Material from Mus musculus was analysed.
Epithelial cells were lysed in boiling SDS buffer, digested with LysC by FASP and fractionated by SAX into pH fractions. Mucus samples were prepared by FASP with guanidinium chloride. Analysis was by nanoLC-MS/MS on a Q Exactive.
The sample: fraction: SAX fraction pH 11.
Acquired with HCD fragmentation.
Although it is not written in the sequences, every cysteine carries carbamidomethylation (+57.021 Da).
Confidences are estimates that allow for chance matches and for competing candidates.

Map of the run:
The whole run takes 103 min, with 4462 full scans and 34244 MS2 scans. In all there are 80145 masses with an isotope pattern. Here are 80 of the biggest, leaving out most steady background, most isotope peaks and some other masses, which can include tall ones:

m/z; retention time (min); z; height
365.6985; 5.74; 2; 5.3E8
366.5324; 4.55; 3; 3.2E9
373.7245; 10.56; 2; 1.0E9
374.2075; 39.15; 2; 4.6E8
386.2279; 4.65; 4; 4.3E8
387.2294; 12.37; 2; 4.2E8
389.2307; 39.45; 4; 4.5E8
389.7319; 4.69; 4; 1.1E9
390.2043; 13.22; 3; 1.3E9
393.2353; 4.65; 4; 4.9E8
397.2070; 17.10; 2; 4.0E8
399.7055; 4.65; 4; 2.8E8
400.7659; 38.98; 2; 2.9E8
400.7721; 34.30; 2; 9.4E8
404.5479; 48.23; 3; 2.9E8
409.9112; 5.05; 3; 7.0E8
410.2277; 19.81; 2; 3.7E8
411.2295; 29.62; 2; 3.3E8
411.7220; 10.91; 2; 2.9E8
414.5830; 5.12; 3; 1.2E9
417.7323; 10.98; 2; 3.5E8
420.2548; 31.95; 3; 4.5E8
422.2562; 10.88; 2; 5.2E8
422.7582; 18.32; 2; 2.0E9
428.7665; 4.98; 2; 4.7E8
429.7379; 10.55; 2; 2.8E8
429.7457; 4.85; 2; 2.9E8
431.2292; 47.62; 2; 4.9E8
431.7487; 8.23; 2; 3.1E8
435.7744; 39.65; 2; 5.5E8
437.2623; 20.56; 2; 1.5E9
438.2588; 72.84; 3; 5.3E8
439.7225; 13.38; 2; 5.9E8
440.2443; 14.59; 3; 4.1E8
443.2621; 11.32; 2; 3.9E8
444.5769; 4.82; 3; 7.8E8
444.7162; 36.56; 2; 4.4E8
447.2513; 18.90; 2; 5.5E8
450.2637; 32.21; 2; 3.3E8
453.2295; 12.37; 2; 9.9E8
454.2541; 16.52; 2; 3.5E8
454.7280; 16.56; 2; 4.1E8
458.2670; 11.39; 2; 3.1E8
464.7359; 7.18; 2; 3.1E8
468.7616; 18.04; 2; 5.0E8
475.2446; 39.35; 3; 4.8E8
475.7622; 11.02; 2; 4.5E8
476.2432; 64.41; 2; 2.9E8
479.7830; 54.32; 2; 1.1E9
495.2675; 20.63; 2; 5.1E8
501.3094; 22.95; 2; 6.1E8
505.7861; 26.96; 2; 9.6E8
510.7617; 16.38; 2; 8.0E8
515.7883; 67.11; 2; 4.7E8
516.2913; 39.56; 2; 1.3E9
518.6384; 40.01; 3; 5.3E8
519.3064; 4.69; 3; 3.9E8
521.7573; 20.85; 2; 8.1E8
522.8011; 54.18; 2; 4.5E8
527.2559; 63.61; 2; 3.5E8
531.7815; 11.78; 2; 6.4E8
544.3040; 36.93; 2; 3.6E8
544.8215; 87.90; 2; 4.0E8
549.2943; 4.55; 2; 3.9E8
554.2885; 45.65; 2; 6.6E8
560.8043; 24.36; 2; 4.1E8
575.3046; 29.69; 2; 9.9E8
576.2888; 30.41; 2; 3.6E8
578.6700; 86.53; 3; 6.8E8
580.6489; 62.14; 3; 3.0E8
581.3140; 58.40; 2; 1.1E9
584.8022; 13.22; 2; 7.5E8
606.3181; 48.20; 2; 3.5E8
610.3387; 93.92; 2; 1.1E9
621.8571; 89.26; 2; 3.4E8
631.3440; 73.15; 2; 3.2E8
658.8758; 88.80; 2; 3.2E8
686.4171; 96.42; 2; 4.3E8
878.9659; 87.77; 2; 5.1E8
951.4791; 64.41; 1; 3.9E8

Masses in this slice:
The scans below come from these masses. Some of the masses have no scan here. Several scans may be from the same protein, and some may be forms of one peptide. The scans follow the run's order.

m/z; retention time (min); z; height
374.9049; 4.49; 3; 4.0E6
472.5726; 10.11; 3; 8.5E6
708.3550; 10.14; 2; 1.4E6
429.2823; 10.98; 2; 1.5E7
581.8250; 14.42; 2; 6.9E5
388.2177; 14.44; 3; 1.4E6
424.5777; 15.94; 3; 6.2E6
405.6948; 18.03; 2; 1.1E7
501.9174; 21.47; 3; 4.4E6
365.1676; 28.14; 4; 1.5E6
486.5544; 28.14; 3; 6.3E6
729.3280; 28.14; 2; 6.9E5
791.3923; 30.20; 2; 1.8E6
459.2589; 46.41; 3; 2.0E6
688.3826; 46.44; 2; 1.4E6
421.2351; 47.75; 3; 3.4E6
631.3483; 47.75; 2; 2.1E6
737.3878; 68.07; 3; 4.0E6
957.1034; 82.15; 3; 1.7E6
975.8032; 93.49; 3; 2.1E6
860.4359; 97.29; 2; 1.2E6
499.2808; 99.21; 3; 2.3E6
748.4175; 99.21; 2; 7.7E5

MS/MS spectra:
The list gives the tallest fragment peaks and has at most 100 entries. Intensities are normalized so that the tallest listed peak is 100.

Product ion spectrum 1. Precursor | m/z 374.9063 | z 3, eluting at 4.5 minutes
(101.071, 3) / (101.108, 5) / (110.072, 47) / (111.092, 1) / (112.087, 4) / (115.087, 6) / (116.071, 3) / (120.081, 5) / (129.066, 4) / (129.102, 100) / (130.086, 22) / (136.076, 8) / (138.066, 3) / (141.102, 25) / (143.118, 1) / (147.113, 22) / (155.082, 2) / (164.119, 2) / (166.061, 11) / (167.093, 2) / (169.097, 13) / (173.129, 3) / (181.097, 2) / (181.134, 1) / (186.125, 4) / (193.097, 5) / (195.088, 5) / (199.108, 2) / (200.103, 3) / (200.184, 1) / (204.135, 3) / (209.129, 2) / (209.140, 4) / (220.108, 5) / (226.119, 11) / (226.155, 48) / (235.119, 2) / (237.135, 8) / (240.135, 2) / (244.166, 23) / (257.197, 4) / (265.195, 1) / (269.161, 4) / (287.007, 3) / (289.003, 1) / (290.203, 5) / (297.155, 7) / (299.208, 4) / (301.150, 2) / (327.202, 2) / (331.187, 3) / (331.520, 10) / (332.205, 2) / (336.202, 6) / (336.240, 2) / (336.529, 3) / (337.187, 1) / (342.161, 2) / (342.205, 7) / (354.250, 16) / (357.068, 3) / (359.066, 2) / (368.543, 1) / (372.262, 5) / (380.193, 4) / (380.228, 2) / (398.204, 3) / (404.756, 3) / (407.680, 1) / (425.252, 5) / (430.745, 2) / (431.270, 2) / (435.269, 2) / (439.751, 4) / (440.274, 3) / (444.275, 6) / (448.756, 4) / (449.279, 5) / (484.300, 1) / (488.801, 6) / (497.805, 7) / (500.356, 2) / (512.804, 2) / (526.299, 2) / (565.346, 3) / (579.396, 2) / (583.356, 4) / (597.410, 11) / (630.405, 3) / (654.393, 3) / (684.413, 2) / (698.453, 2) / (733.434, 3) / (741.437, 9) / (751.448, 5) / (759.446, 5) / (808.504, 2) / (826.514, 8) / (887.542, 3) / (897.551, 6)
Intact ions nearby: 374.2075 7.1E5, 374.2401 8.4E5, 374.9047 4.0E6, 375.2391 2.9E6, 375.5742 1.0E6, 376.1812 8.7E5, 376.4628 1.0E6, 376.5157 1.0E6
Marked peaks:
147.113: y1 +K
244.166: y2 +P
372.262: y3 +K
500.356: y4 +K
597.410: y5 +P
299.208: y5++
698.453: y6 +T
826.514: y8 +GA
897.551: y9 +A
449.279: y9++
497.805: y10++ +P
332.205: y10+++
226.155: b2 +KP
425.252: b5 +AGA
526.299: b6 +T
751.448: b8 +PK
440.274: b9++ +K
488.801: b10++ +P
129.102: y1-H2O
130.086: y1-NH3
354.250: y3-H2O
808.504: y8-H2O
404.756: y8-H2O++
209.129: b2-NH3
336.202: b4-H2O
337.187: b4-NH3
169.097: b4-NH3++
733.434: b8-H2O
431.270: b9-H2O++
101.108: a1
200.103: internal AGA
226.119: internal PAG
297.155: internal PAGA
301.150: internal AGAT
327.202: internal TPK
398.204: internal PAGAT
Interpretation: KPAGATPKKPK
Estimated confidence: very strong, 99%
Lower-ranked matches: nothing close
From: Histone H1.5 (H1-5, P43276)

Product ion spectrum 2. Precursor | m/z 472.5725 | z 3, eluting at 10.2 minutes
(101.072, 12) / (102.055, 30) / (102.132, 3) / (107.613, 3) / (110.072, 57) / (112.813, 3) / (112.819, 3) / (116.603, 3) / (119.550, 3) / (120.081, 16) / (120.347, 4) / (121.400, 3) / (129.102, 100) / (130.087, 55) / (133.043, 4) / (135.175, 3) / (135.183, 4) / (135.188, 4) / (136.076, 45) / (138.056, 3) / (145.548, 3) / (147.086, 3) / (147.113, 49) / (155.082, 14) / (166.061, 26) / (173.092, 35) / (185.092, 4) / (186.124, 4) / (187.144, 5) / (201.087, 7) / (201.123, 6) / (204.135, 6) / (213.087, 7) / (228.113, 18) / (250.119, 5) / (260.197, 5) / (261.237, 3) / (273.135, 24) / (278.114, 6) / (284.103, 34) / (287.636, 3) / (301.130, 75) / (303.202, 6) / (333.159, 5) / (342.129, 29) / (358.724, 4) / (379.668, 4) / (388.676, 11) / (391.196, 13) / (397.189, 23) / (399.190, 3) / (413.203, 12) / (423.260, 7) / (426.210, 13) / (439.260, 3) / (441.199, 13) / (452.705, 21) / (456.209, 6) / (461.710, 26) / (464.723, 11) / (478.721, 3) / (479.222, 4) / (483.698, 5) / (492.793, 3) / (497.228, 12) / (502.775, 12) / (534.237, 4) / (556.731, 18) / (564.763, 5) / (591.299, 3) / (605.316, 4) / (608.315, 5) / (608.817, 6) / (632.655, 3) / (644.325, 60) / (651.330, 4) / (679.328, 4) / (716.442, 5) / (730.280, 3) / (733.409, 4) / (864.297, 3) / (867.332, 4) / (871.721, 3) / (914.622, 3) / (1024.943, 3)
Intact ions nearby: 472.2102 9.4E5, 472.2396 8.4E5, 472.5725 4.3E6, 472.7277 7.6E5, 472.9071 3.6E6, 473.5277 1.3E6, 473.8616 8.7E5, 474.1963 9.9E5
Marked peaks:
147.113: y1 +K
260.197: y2 +L
423.260: y3 +Y
608.315: y9++
201.087: b2 +AE
497.228: b8++
129.102: y1-H2O
130.087: y1-NH3
173.092: a2
391.196: internal NYL
101.072: Imm-Q
102.055: Imm-E
110.072: Imm-H
136.076: Imm-Y
608.817: y9++ M+1
Interpretation: AEQERQHNYLK
Estimated confidence: strong, 90%
Lower-ranked matches: nothing close
From: Pre-mRNA-processing-splicing factor 8 (Prpf8, Q99PV0)

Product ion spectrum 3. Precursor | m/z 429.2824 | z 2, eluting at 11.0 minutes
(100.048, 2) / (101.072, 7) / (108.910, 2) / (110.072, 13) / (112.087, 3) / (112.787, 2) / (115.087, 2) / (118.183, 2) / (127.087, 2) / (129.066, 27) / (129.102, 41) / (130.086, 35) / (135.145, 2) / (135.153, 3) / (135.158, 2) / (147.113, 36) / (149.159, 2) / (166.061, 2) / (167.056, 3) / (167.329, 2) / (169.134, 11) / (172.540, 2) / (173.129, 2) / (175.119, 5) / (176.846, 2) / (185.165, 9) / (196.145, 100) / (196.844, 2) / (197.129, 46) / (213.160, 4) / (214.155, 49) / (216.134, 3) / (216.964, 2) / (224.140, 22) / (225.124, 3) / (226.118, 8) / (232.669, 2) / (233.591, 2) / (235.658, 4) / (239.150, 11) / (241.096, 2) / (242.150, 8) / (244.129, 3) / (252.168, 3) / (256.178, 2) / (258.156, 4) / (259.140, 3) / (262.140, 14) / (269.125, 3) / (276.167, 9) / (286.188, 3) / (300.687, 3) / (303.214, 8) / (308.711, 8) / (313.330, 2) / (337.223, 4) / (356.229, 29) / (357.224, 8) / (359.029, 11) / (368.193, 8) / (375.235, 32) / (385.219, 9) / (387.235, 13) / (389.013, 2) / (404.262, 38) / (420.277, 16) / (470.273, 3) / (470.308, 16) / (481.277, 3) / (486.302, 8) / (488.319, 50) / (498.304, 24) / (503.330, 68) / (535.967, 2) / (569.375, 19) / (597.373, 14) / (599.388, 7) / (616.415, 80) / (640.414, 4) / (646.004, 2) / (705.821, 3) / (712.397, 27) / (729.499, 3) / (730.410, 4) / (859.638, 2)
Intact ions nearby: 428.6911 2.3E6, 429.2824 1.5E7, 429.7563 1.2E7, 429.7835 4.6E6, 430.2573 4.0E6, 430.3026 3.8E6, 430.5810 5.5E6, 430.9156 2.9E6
Marked peaks:
147.113: y1 +K
303.214: y2 +R
404.262: y3 +T
503.330: y4 +V
252.168: y4++
616.415: y5 +I
308.711: y5++
729.499: y6 +I
242.150: b2 +QI
356.229: b6++
129.102: y1-H2O
130.086: y1-NH3
286.188: y2-NH3
387.235: y3-NH3
486.302: y4-NH3
599.388: y5-NH3
224.140: b2-H2O
225.124: b2-NH3
337.223: b3-H2O
101.072: a1
214.155: a2
420.277: precursor-H2O++
185.165: internal IV-CO
213.160: internal IV
258.156: internal TR
357.224: internal VTR
470.308: internal IVTR
112.087: Imm-R-NH3
Interpretation: QIIVTRK
Estimated confidence: very strong, 99%
Lower-ranked matches: nothing close
From: Pre-mRNA-processing-splicing factor 8 (Prpf8, Q99PV0)
Probably mixed in: VRELVDK (2+, m/z 429.76): b2 256.178, y2 262.140, b3 385.219, b4 498.304, b5 597.373, b6 712.397

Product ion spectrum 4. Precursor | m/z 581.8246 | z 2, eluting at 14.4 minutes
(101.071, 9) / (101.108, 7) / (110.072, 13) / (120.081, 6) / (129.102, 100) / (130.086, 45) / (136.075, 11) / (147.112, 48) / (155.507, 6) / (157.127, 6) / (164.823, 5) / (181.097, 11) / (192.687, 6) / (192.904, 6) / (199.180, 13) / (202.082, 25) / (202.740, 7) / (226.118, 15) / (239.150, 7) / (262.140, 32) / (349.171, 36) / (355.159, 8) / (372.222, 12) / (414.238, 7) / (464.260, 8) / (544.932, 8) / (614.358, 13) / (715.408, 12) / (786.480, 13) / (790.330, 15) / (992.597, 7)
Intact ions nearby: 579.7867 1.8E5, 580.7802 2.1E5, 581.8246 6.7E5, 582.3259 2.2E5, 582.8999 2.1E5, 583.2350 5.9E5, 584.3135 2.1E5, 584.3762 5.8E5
Marked peaks:
147.112: y1 +K
262.140: y2 +D
349.171: y3 +S
614.358: b6
715.408: b7 +T
129.102: y1-H2O
130.086: y1-NH3
239.150: b2-NH3
101.108: Imm-K
Interpretation: VRSATVTVSDK
Estimated confidence: very strong, 99%
Lower-ranked matches: nothing close
From: Type II inositol 1,4,5-trisphosphate 5-phosphatase (Inpp5b, Q8K337)

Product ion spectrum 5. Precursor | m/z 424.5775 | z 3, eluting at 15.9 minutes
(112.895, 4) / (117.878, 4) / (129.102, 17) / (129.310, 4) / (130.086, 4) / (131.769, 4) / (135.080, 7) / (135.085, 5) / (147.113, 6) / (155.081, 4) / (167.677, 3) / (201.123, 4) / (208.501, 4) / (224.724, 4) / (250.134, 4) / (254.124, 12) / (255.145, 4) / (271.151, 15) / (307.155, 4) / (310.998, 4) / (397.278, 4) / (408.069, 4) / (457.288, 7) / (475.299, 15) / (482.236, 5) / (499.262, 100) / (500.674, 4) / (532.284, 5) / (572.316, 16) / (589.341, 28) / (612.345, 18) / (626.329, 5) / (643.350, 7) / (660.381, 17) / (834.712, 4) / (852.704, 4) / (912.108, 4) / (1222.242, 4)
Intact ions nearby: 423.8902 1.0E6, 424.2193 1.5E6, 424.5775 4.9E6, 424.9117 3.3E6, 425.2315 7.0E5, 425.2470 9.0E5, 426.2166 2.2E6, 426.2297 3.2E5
Marked peaks:
147.113: y1 +K
475.299: y4 +TRA
589.341: y5 +N
660.381: y6 +A
271.151: b2 +NR
499.262: b4 +ID
250.134: b4++
612.345: b5 +I
129.102: y1-H2O
130.086: y1-NH3
201.123: y2-NH3
457.288: y4-H2O
572.316: y5-NH3
643.350: y6-NH3
254.124: b2-NH3
482.236: b4-NH3
Interpretation: NRIDIANTRAK
Estimated confidence: very strong, 99%
Lower-ranked matches: nothing close
From: Synaptosomal-associated protein 23 (Snap23, O09044)

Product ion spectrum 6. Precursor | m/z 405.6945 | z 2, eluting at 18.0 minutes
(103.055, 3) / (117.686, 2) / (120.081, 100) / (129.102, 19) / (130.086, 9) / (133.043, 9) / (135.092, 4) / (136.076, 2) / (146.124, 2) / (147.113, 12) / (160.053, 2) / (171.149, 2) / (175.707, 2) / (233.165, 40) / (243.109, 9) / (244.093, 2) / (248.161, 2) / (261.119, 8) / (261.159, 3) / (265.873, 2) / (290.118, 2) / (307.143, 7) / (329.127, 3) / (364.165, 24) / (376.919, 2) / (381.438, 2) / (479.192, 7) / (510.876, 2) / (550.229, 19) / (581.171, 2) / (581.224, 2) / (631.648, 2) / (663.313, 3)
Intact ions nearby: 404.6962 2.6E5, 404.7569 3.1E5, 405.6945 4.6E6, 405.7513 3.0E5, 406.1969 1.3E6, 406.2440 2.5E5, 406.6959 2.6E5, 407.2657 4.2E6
Marked peaks:
147.113: y1 +K
307.143: y2 +C
364.165: y3 +G
479.192: y4 +D
550.229: y5 +A
663.313: y6 +I
261.159: b2 +FI
129.102: y1-H2O
130.086: y1-NH3
290.118: y2-NH3
233.165: a2
244.093: internal ADG
120.081: Imm-F
133.043: Imm-C(cam)
Interpretation: FIADGCK
Estimated confidence: very strong, 99%
Lower-ranked matches: nothing close
From: BAR/IMD domain-containing adapter protein 2-like 1 (Baiap2l1, Q9DBJ3)

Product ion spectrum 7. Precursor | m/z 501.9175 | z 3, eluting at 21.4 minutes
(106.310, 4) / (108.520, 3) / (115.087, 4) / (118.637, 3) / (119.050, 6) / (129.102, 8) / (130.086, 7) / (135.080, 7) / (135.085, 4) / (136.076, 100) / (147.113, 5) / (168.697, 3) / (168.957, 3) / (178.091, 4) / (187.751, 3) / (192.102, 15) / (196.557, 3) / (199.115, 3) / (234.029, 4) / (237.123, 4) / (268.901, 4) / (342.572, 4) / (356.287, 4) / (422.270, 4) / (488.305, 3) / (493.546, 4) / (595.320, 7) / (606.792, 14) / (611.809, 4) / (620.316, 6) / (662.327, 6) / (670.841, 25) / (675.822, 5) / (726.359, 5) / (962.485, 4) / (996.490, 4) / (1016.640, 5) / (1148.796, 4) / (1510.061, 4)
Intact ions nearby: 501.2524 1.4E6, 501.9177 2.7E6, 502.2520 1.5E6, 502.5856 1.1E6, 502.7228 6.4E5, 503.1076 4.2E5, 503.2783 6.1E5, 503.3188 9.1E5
Marked peaks:
147.113: y1 +K
595.320: y4 +YRE
726.359: y5 +M
996.490: y8 +AAQ
620.316: y10++ +SR
670.841: y11++ +T
129.102: y1-H2O
130.086: y1-NH3
611.809: y10-NH3++
662.327: y11-NH3++
237.123: a2
136.076: Imm-Y
Interpretation: YTSRAAQMYREK
Estimated confidence: very strong, 99%
Lower-ranked matches: nothing close
From: ADP-ribosylation factor GTPase-activating protein 2 (Arfgap2, Q99K28)

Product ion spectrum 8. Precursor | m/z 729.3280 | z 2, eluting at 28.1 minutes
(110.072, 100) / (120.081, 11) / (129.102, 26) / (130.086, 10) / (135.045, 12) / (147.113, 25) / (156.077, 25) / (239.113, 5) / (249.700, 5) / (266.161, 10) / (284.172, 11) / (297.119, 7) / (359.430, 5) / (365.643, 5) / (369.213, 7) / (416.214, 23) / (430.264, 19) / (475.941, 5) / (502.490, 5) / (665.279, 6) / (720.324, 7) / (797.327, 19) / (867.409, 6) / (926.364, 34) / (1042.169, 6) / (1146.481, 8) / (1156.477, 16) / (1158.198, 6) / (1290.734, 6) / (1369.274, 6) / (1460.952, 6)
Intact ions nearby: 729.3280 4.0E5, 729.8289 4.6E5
Marked peaks:
147.113: y1 +K
284.172: y2 +H
797.327: b6
926.364: b7 +E
129.102: y1-H2O
130.086: y1-NH3
266.161: y2-H2O
1156.477: b9-H2O
720.324: precursor-H2O++
239.113: internal TH
110.072: Imm-H
120.081: Imm-F
Interpretation: CRTSYEEFTHK
Estimated confidence: strong, 90%
Lower-ranked matches: nothing close
From: Pre-mRNA-processing-splicing factor 8 (Prpf8, Q99PV0)

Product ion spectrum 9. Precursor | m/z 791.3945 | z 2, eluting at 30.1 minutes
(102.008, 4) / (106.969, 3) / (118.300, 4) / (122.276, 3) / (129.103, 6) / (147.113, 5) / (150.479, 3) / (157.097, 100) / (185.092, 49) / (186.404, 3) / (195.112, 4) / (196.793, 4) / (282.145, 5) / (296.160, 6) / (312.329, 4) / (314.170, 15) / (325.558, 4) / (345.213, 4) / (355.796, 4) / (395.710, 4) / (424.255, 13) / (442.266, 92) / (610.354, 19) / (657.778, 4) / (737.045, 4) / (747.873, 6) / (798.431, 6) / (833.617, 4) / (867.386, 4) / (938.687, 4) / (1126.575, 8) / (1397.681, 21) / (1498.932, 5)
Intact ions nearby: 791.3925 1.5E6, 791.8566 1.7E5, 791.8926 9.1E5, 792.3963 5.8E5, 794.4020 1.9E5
Marked peaks:
147.113: y1 +K
345.213: y3 +PT
442.266: y4 +P
610.354: y6 +PA
798.431: y8 +ST
1126.575: y11 +AEQ
1397.681: y14 +PSS
747.873: y15++ +P
185.092: b2 +SP
282.145: b3 +P
129.103: y1-H2O
424.255: y4-H2O
157.097: a2
195.112: internal PP
296.160: internal PPT
Interpretation: SPPSSAEQSTPAPPTK
Estimated confidence: very strong, 99%
Lower-ranked matches: nothing close
From: Ladinin-1 (Lad1, P57016)

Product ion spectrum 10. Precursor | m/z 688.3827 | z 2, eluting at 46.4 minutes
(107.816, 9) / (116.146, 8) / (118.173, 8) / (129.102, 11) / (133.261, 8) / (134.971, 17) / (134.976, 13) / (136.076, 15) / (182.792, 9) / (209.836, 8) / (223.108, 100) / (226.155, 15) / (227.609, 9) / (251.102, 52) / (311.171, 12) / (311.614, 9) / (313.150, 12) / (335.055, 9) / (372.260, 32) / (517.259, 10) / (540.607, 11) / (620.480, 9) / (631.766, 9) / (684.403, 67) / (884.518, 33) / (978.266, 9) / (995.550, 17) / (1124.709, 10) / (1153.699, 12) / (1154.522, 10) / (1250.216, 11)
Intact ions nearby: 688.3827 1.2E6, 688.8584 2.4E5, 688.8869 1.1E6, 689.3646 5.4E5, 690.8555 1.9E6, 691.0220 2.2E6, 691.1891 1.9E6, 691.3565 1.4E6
Marked peaks:
372.260: y3 +PKK
684.403: y6 +PQS
884.518: y8 +SL
251.102: b2 +SY
129.102: y1-H2O
995.550: y9-NH3
223.108: a2
226.155: internal PK
313.150: internal PQS
136.076: Imm-Y
Interpretation: SYIQSLPQSPKK
Estimated confidence: strong, 90%
Lower-ranked matches: nothing close
From: Mitogen-activated protein kinase 13 (Mapk13, Q9Z1B7)

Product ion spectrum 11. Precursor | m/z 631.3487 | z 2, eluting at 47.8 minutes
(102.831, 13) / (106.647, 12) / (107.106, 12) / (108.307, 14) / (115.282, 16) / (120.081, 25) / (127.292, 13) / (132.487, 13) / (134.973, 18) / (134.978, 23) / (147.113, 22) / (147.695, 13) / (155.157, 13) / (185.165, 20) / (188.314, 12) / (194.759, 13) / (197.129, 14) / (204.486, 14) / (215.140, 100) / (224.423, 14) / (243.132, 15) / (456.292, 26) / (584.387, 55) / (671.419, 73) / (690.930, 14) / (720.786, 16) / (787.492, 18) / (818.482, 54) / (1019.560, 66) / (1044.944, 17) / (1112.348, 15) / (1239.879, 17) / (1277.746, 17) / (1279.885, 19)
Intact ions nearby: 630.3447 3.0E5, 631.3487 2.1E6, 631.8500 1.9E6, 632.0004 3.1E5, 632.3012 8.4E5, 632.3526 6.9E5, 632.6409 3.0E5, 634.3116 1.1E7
Marked peaks:
147.113: y1 +K
584.387: y5
671.419: y6 +S
818.482: y7 +F
1019.560: y9 +SN
243.132: b2 +EI
215.140: a2
120.081: Imm-F
Interpretation: EISNFSPIARK
Estimated confidence: very strong, 99%
Lower-ranked matches: nothing close
From: Mitogen-activated protein kinase 13 (Mapk13, Q9Z1B7)

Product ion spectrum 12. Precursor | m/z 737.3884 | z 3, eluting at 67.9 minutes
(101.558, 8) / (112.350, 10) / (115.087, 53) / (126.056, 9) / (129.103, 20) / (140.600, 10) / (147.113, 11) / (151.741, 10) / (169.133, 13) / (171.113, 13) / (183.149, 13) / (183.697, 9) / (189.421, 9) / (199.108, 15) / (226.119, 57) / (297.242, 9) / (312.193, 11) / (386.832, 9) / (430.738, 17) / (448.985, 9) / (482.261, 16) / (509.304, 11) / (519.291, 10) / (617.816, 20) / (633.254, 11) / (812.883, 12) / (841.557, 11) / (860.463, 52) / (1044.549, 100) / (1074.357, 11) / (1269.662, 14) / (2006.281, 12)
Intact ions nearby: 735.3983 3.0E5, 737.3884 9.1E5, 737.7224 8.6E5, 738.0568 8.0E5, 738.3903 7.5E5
Marked peaks:
147.113: y1 +K
519.291: y4 +ERS
860.463: y7 +PMI
430.738: y7++
1044.549: y9 +PS
1269.662: y11 +PQ
199.108: b2 +TP
312.193: b3 +I
129.103: y1-H2O
482.261: b5-H2O
171.113: a2
226.119: internal PQ
Interpretation: TPISTPVSGTPQPSPMIERSK
Estimated confidence: strong, 90%
Lower-ranked matches: nothing close
From: BAR/IMD domain-containing adapter protein 2-like 1 (Baiap2l1, Q9DBJ3)

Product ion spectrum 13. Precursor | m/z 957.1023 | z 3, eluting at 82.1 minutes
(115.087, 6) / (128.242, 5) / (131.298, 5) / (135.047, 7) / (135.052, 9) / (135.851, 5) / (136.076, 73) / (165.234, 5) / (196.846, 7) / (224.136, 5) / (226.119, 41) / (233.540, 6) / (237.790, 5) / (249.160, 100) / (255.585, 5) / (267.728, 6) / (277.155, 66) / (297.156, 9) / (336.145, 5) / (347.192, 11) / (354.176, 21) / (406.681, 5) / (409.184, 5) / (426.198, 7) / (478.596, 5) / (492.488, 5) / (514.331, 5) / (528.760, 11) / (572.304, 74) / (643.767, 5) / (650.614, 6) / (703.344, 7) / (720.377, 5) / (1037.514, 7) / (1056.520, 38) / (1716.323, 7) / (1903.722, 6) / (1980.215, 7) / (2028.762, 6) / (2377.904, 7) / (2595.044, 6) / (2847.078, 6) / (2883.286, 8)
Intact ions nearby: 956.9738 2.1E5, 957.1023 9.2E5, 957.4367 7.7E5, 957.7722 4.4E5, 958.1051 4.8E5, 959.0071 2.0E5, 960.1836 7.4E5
Marked peaks:
347.192: y3 +AEK
572.304: y5 +PQ
703.344: y6 +M
1056.520: y9 +PQQ
528.760: y9++
277.155: b2 +YL
249.160: a2
226.119: internal PQ
297.156: internal PQA
354.176: internal PQQ
426.198: internal PQAE
136.076: Imm-Y
Interpretation: YLLNCDNMRCSVNATPQQMPQAEK isolated at M+1
Estimated confidence: weak, 60%
Lower-ranked matches: nothing close
From: Presequence protease, mitochondrial (Pitrm1, Q8K411), if the peptide is right

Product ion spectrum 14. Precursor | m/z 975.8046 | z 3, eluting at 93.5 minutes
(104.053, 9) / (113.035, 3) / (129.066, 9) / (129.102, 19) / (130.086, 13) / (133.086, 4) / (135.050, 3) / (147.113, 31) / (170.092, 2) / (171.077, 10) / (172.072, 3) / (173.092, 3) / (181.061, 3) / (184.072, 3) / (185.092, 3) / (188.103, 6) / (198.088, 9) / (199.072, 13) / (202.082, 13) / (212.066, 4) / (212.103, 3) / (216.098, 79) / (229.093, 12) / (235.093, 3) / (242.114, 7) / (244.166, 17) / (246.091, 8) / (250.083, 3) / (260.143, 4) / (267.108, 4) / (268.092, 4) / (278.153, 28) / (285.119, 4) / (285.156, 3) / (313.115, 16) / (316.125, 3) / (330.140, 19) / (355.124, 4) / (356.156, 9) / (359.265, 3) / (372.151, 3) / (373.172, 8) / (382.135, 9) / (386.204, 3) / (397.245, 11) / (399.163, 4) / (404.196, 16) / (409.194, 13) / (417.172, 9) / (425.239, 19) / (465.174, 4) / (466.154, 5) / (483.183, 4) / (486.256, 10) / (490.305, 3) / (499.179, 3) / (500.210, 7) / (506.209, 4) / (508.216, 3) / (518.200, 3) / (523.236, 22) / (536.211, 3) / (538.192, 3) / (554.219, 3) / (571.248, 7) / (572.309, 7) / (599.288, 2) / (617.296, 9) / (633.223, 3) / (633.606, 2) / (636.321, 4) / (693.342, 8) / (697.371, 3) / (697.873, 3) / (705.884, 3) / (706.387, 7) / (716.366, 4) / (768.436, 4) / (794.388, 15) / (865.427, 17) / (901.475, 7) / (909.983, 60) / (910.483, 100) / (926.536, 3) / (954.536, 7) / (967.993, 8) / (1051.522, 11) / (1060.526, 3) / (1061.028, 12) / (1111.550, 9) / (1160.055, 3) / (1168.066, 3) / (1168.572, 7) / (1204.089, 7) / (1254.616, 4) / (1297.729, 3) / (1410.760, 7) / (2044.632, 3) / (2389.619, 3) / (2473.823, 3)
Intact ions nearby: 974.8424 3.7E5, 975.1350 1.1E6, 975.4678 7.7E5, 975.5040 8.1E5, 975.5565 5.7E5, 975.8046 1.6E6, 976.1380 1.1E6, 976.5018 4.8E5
Marked peaks:
147.113: y1 +K
278.153: y2 +M
409.194: y3 +M
523.236: y4 +N
636.321: y5 +L
693.342: y6 +G
794.388: y7 +T
865.427: y8 +A
1051.522: y10 +SV
697.371: y13++ +RSV
910.483: y17++
967.993: y18++ +D
1061.028: y20++ +GE
1111.550: y21++ +T
1168.572: y22++ +N
1204.089: y23++ +A
1254.616: y24++ +T
216.098: b2 +TN
330.140: b3 +N
417.172: b4 +S
129.102: y1-H2O
130.086: y1-NH3
260.143: y2-H2O
506.209: y4-NH3
901.475: y17-H2O++
1160.055: y22-NH3++
198.088: b2-H2O
199.072: b2-NH3
313.115: b3-NH3
399.163: b4-H2O
500.210: b5-H2O
571.248: b6-H2O
188.103: a2
173.092: internal TA
184.072: internal NS-H2O
185.092: internal PS
202.082: internal NS
229.093: internal NN
246.091: internal NM
285.156: internal GLN
316.125: internal NNS
386.204: internal TGLN
104.053: Imm-M
697.873: y13++ M+1
Interpretation: TNNSTANTGEDPSLQ(deam)RSVSVATGLNMMK isolated at M+1
Estimated confidence: weak, 60%
Lower-ranked matches: TNNSTANTGEDPSLQRSVSVATGLNMMK isolated at M+2 (very weak, 25%)
The 1 Da shift has two readings: isotope or deamidation.
From: BAR/IMD domain-containing adapter protein 2-like 1 (Baiap2l1, Q9DBJ3)

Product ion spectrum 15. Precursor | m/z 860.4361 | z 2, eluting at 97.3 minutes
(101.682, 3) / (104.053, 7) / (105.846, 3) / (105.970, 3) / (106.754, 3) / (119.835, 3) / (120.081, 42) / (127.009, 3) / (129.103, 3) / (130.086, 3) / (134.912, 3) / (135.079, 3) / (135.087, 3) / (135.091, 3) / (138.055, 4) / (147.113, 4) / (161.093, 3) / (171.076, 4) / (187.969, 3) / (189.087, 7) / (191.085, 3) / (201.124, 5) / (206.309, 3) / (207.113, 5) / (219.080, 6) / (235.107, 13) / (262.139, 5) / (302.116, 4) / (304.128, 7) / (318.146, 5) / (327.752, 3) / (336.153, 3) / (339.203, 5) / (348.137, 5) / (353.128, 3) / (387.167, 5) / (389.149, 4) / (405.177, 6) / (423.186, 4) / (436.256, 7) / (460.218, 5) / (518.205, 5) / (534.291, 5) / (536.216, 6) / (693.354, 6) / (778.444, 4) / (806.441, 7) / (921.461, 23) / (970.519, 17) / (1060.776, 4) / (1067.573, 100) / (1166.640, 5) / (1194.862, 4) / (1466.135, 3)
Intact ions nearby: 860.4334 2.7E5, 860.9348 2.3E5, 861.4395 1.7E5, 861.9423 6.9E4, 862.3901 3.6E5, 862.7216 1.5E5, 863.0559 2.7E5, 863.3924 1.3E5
Marked peaks:
147.113: y1 +K
262.139: y2 +D
970.519: y8
1067.573: y9 +P
534.291: y9++
1166.640: y10 +V
189.087: b2 +TS
336.153: b3 +F
423.186: b4 +S
129.103: y1-H2O
130.086: y1-NH3
171.076: b2-H2O
318.146: b3-H2O
405.177: b4-H2O
536.216: b5-H2O
161.093: a2
191.085: internal SM-CO
207.113: internal SF-CO
219.080: internal SM
235.107: internal SF
339.203: internal PLQ
436.256: internal PPLQ
693.354: internal PPLQQE
104.053: Imm-M
120.081: Imm-F
Interpretation: TSFSMVPPLQQELDK
Estimated confidence: very strong, 99%
Lower-ranked matches: nothing close
From: Isochorismatase domain-containing protein 2B (Isoc2b, Q9DCC7)

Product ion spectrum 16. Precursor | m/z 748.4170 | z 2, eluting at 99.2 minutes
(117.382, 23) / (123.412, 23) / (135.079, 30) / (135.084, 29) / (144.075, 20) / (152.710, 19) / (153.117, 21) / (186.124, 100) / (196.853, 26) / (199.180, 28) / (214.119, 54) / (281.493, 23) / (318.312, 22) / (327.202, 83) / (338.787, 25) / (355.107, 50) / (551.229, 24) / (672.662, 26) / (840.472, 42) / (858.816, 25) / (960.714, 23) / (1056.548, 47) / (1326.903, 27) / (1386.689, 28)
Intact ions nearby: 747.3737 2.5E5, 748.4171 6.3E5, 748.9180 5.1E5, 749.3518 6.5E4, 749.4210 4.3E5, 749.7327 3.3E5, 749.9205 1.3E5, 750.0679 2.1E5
Marked peaks:
840.472: y7
1056.548: y9 +TD
214.119: b2 +NV
327.202: b3 +L
186.124: a2
Interpretation: NVLITDFFGSVRK
Estimated confidence: strong, 90%
Lower-ranked matches: nothing close
From: GPI-anchor transamidase (Pigk, Q9CXY9)

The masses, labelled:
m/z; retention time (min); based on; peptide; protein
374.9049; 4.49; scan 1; KPAGATPKKPK; H1-5
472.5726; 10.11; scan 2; AEQERQHNYLK; Prpf8
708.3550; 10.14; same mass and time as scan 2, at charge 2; AEQERQHNYLK; Prpf8
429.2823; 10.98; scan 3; QIIVTRK; Prpf8
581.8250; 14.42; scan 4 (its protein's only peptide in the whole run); VRSATVTVSDK; Inpp5b (rests on one peptide)
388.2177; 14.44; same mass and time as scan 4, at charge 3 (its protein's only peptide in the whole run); VRSATVTVSDK; Inpp5b (rests on one peptide)
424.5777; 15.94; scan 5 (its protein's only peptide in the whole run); NRIDIANTRAK; Snap23 (rests on one peptide)
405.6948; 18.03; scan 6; FIADGCK; Baiap2l1
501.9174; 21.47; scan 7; YTSRAAQMYREK; Arfgap2
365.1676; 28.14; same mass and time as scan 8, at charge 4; CRTSYEEFTHK; Prpf8
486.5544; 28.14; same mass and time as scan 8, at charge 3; CRTSYEEFTHK; Prpf8
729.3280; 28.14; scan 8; CRTSYEEFTHK; Prpf8
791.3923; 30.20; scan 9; SPPSSAEQSTPAPPTK; Lad1
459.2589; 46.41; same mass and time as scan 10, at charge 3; SYIQSLPQSPKK; Mapk13
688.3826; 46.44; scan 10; SYIQSLPQSPKK; Mapk13
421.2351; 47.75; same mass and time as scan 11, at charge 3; EISNFSPIARK; Mapk13
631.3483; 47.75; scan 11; EISNFSPIARK; Mapk13
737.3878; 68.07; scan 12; TPISTPVSGTPQPSPMIERSK; Baiap2l1
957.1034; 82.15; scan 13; YLLNCDNMRCSVNATPQQMPQAEK isolated at M+1 (uncertain); Pitrm1, if the peptide is right
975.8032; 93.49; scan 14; TNNSTANTGEDPSLQ(deam)RSVSVATGLNMMK isolated at M+1 (uncertain); Baiap2l1
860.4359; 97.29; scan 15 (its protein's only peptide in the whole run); TSFSMVPPLQQELDK; Isoc2b (rests on one peptide)
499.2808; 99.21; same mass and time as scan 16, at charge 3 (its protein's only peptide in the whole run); NVLITDFFGSVRK; Pigk (rests on one peptide)
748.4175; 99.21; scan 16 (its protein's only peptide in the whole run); NVLITDFFGSVRK; Pigk (rests on one peptide)

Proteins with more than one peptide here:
- Scans 2, 3 and 8: 3 peptides of Pre-mRNA-processing-splicing factor 8 (Prpf8, Q99PV0). These scans cover residues 786-796, 1200-1210 and 1860-1866 of its 2335 residues.
- Scans 6, 12 and 14: 3 peptides of BAR/IMD domain-containing adapter protein 2-like 1 (Baiap2l1, Q9DBJ3). These scans cover residues 177-183, 248-268 and 314-341 of its 514 residues.
- Scans 10 and 11: 2 peptides of Mitogen-activated protein kinase 13 (Mapk13, Q9Z1B7). These scans cover residues 257-268 and 345-355 of its 366 residues.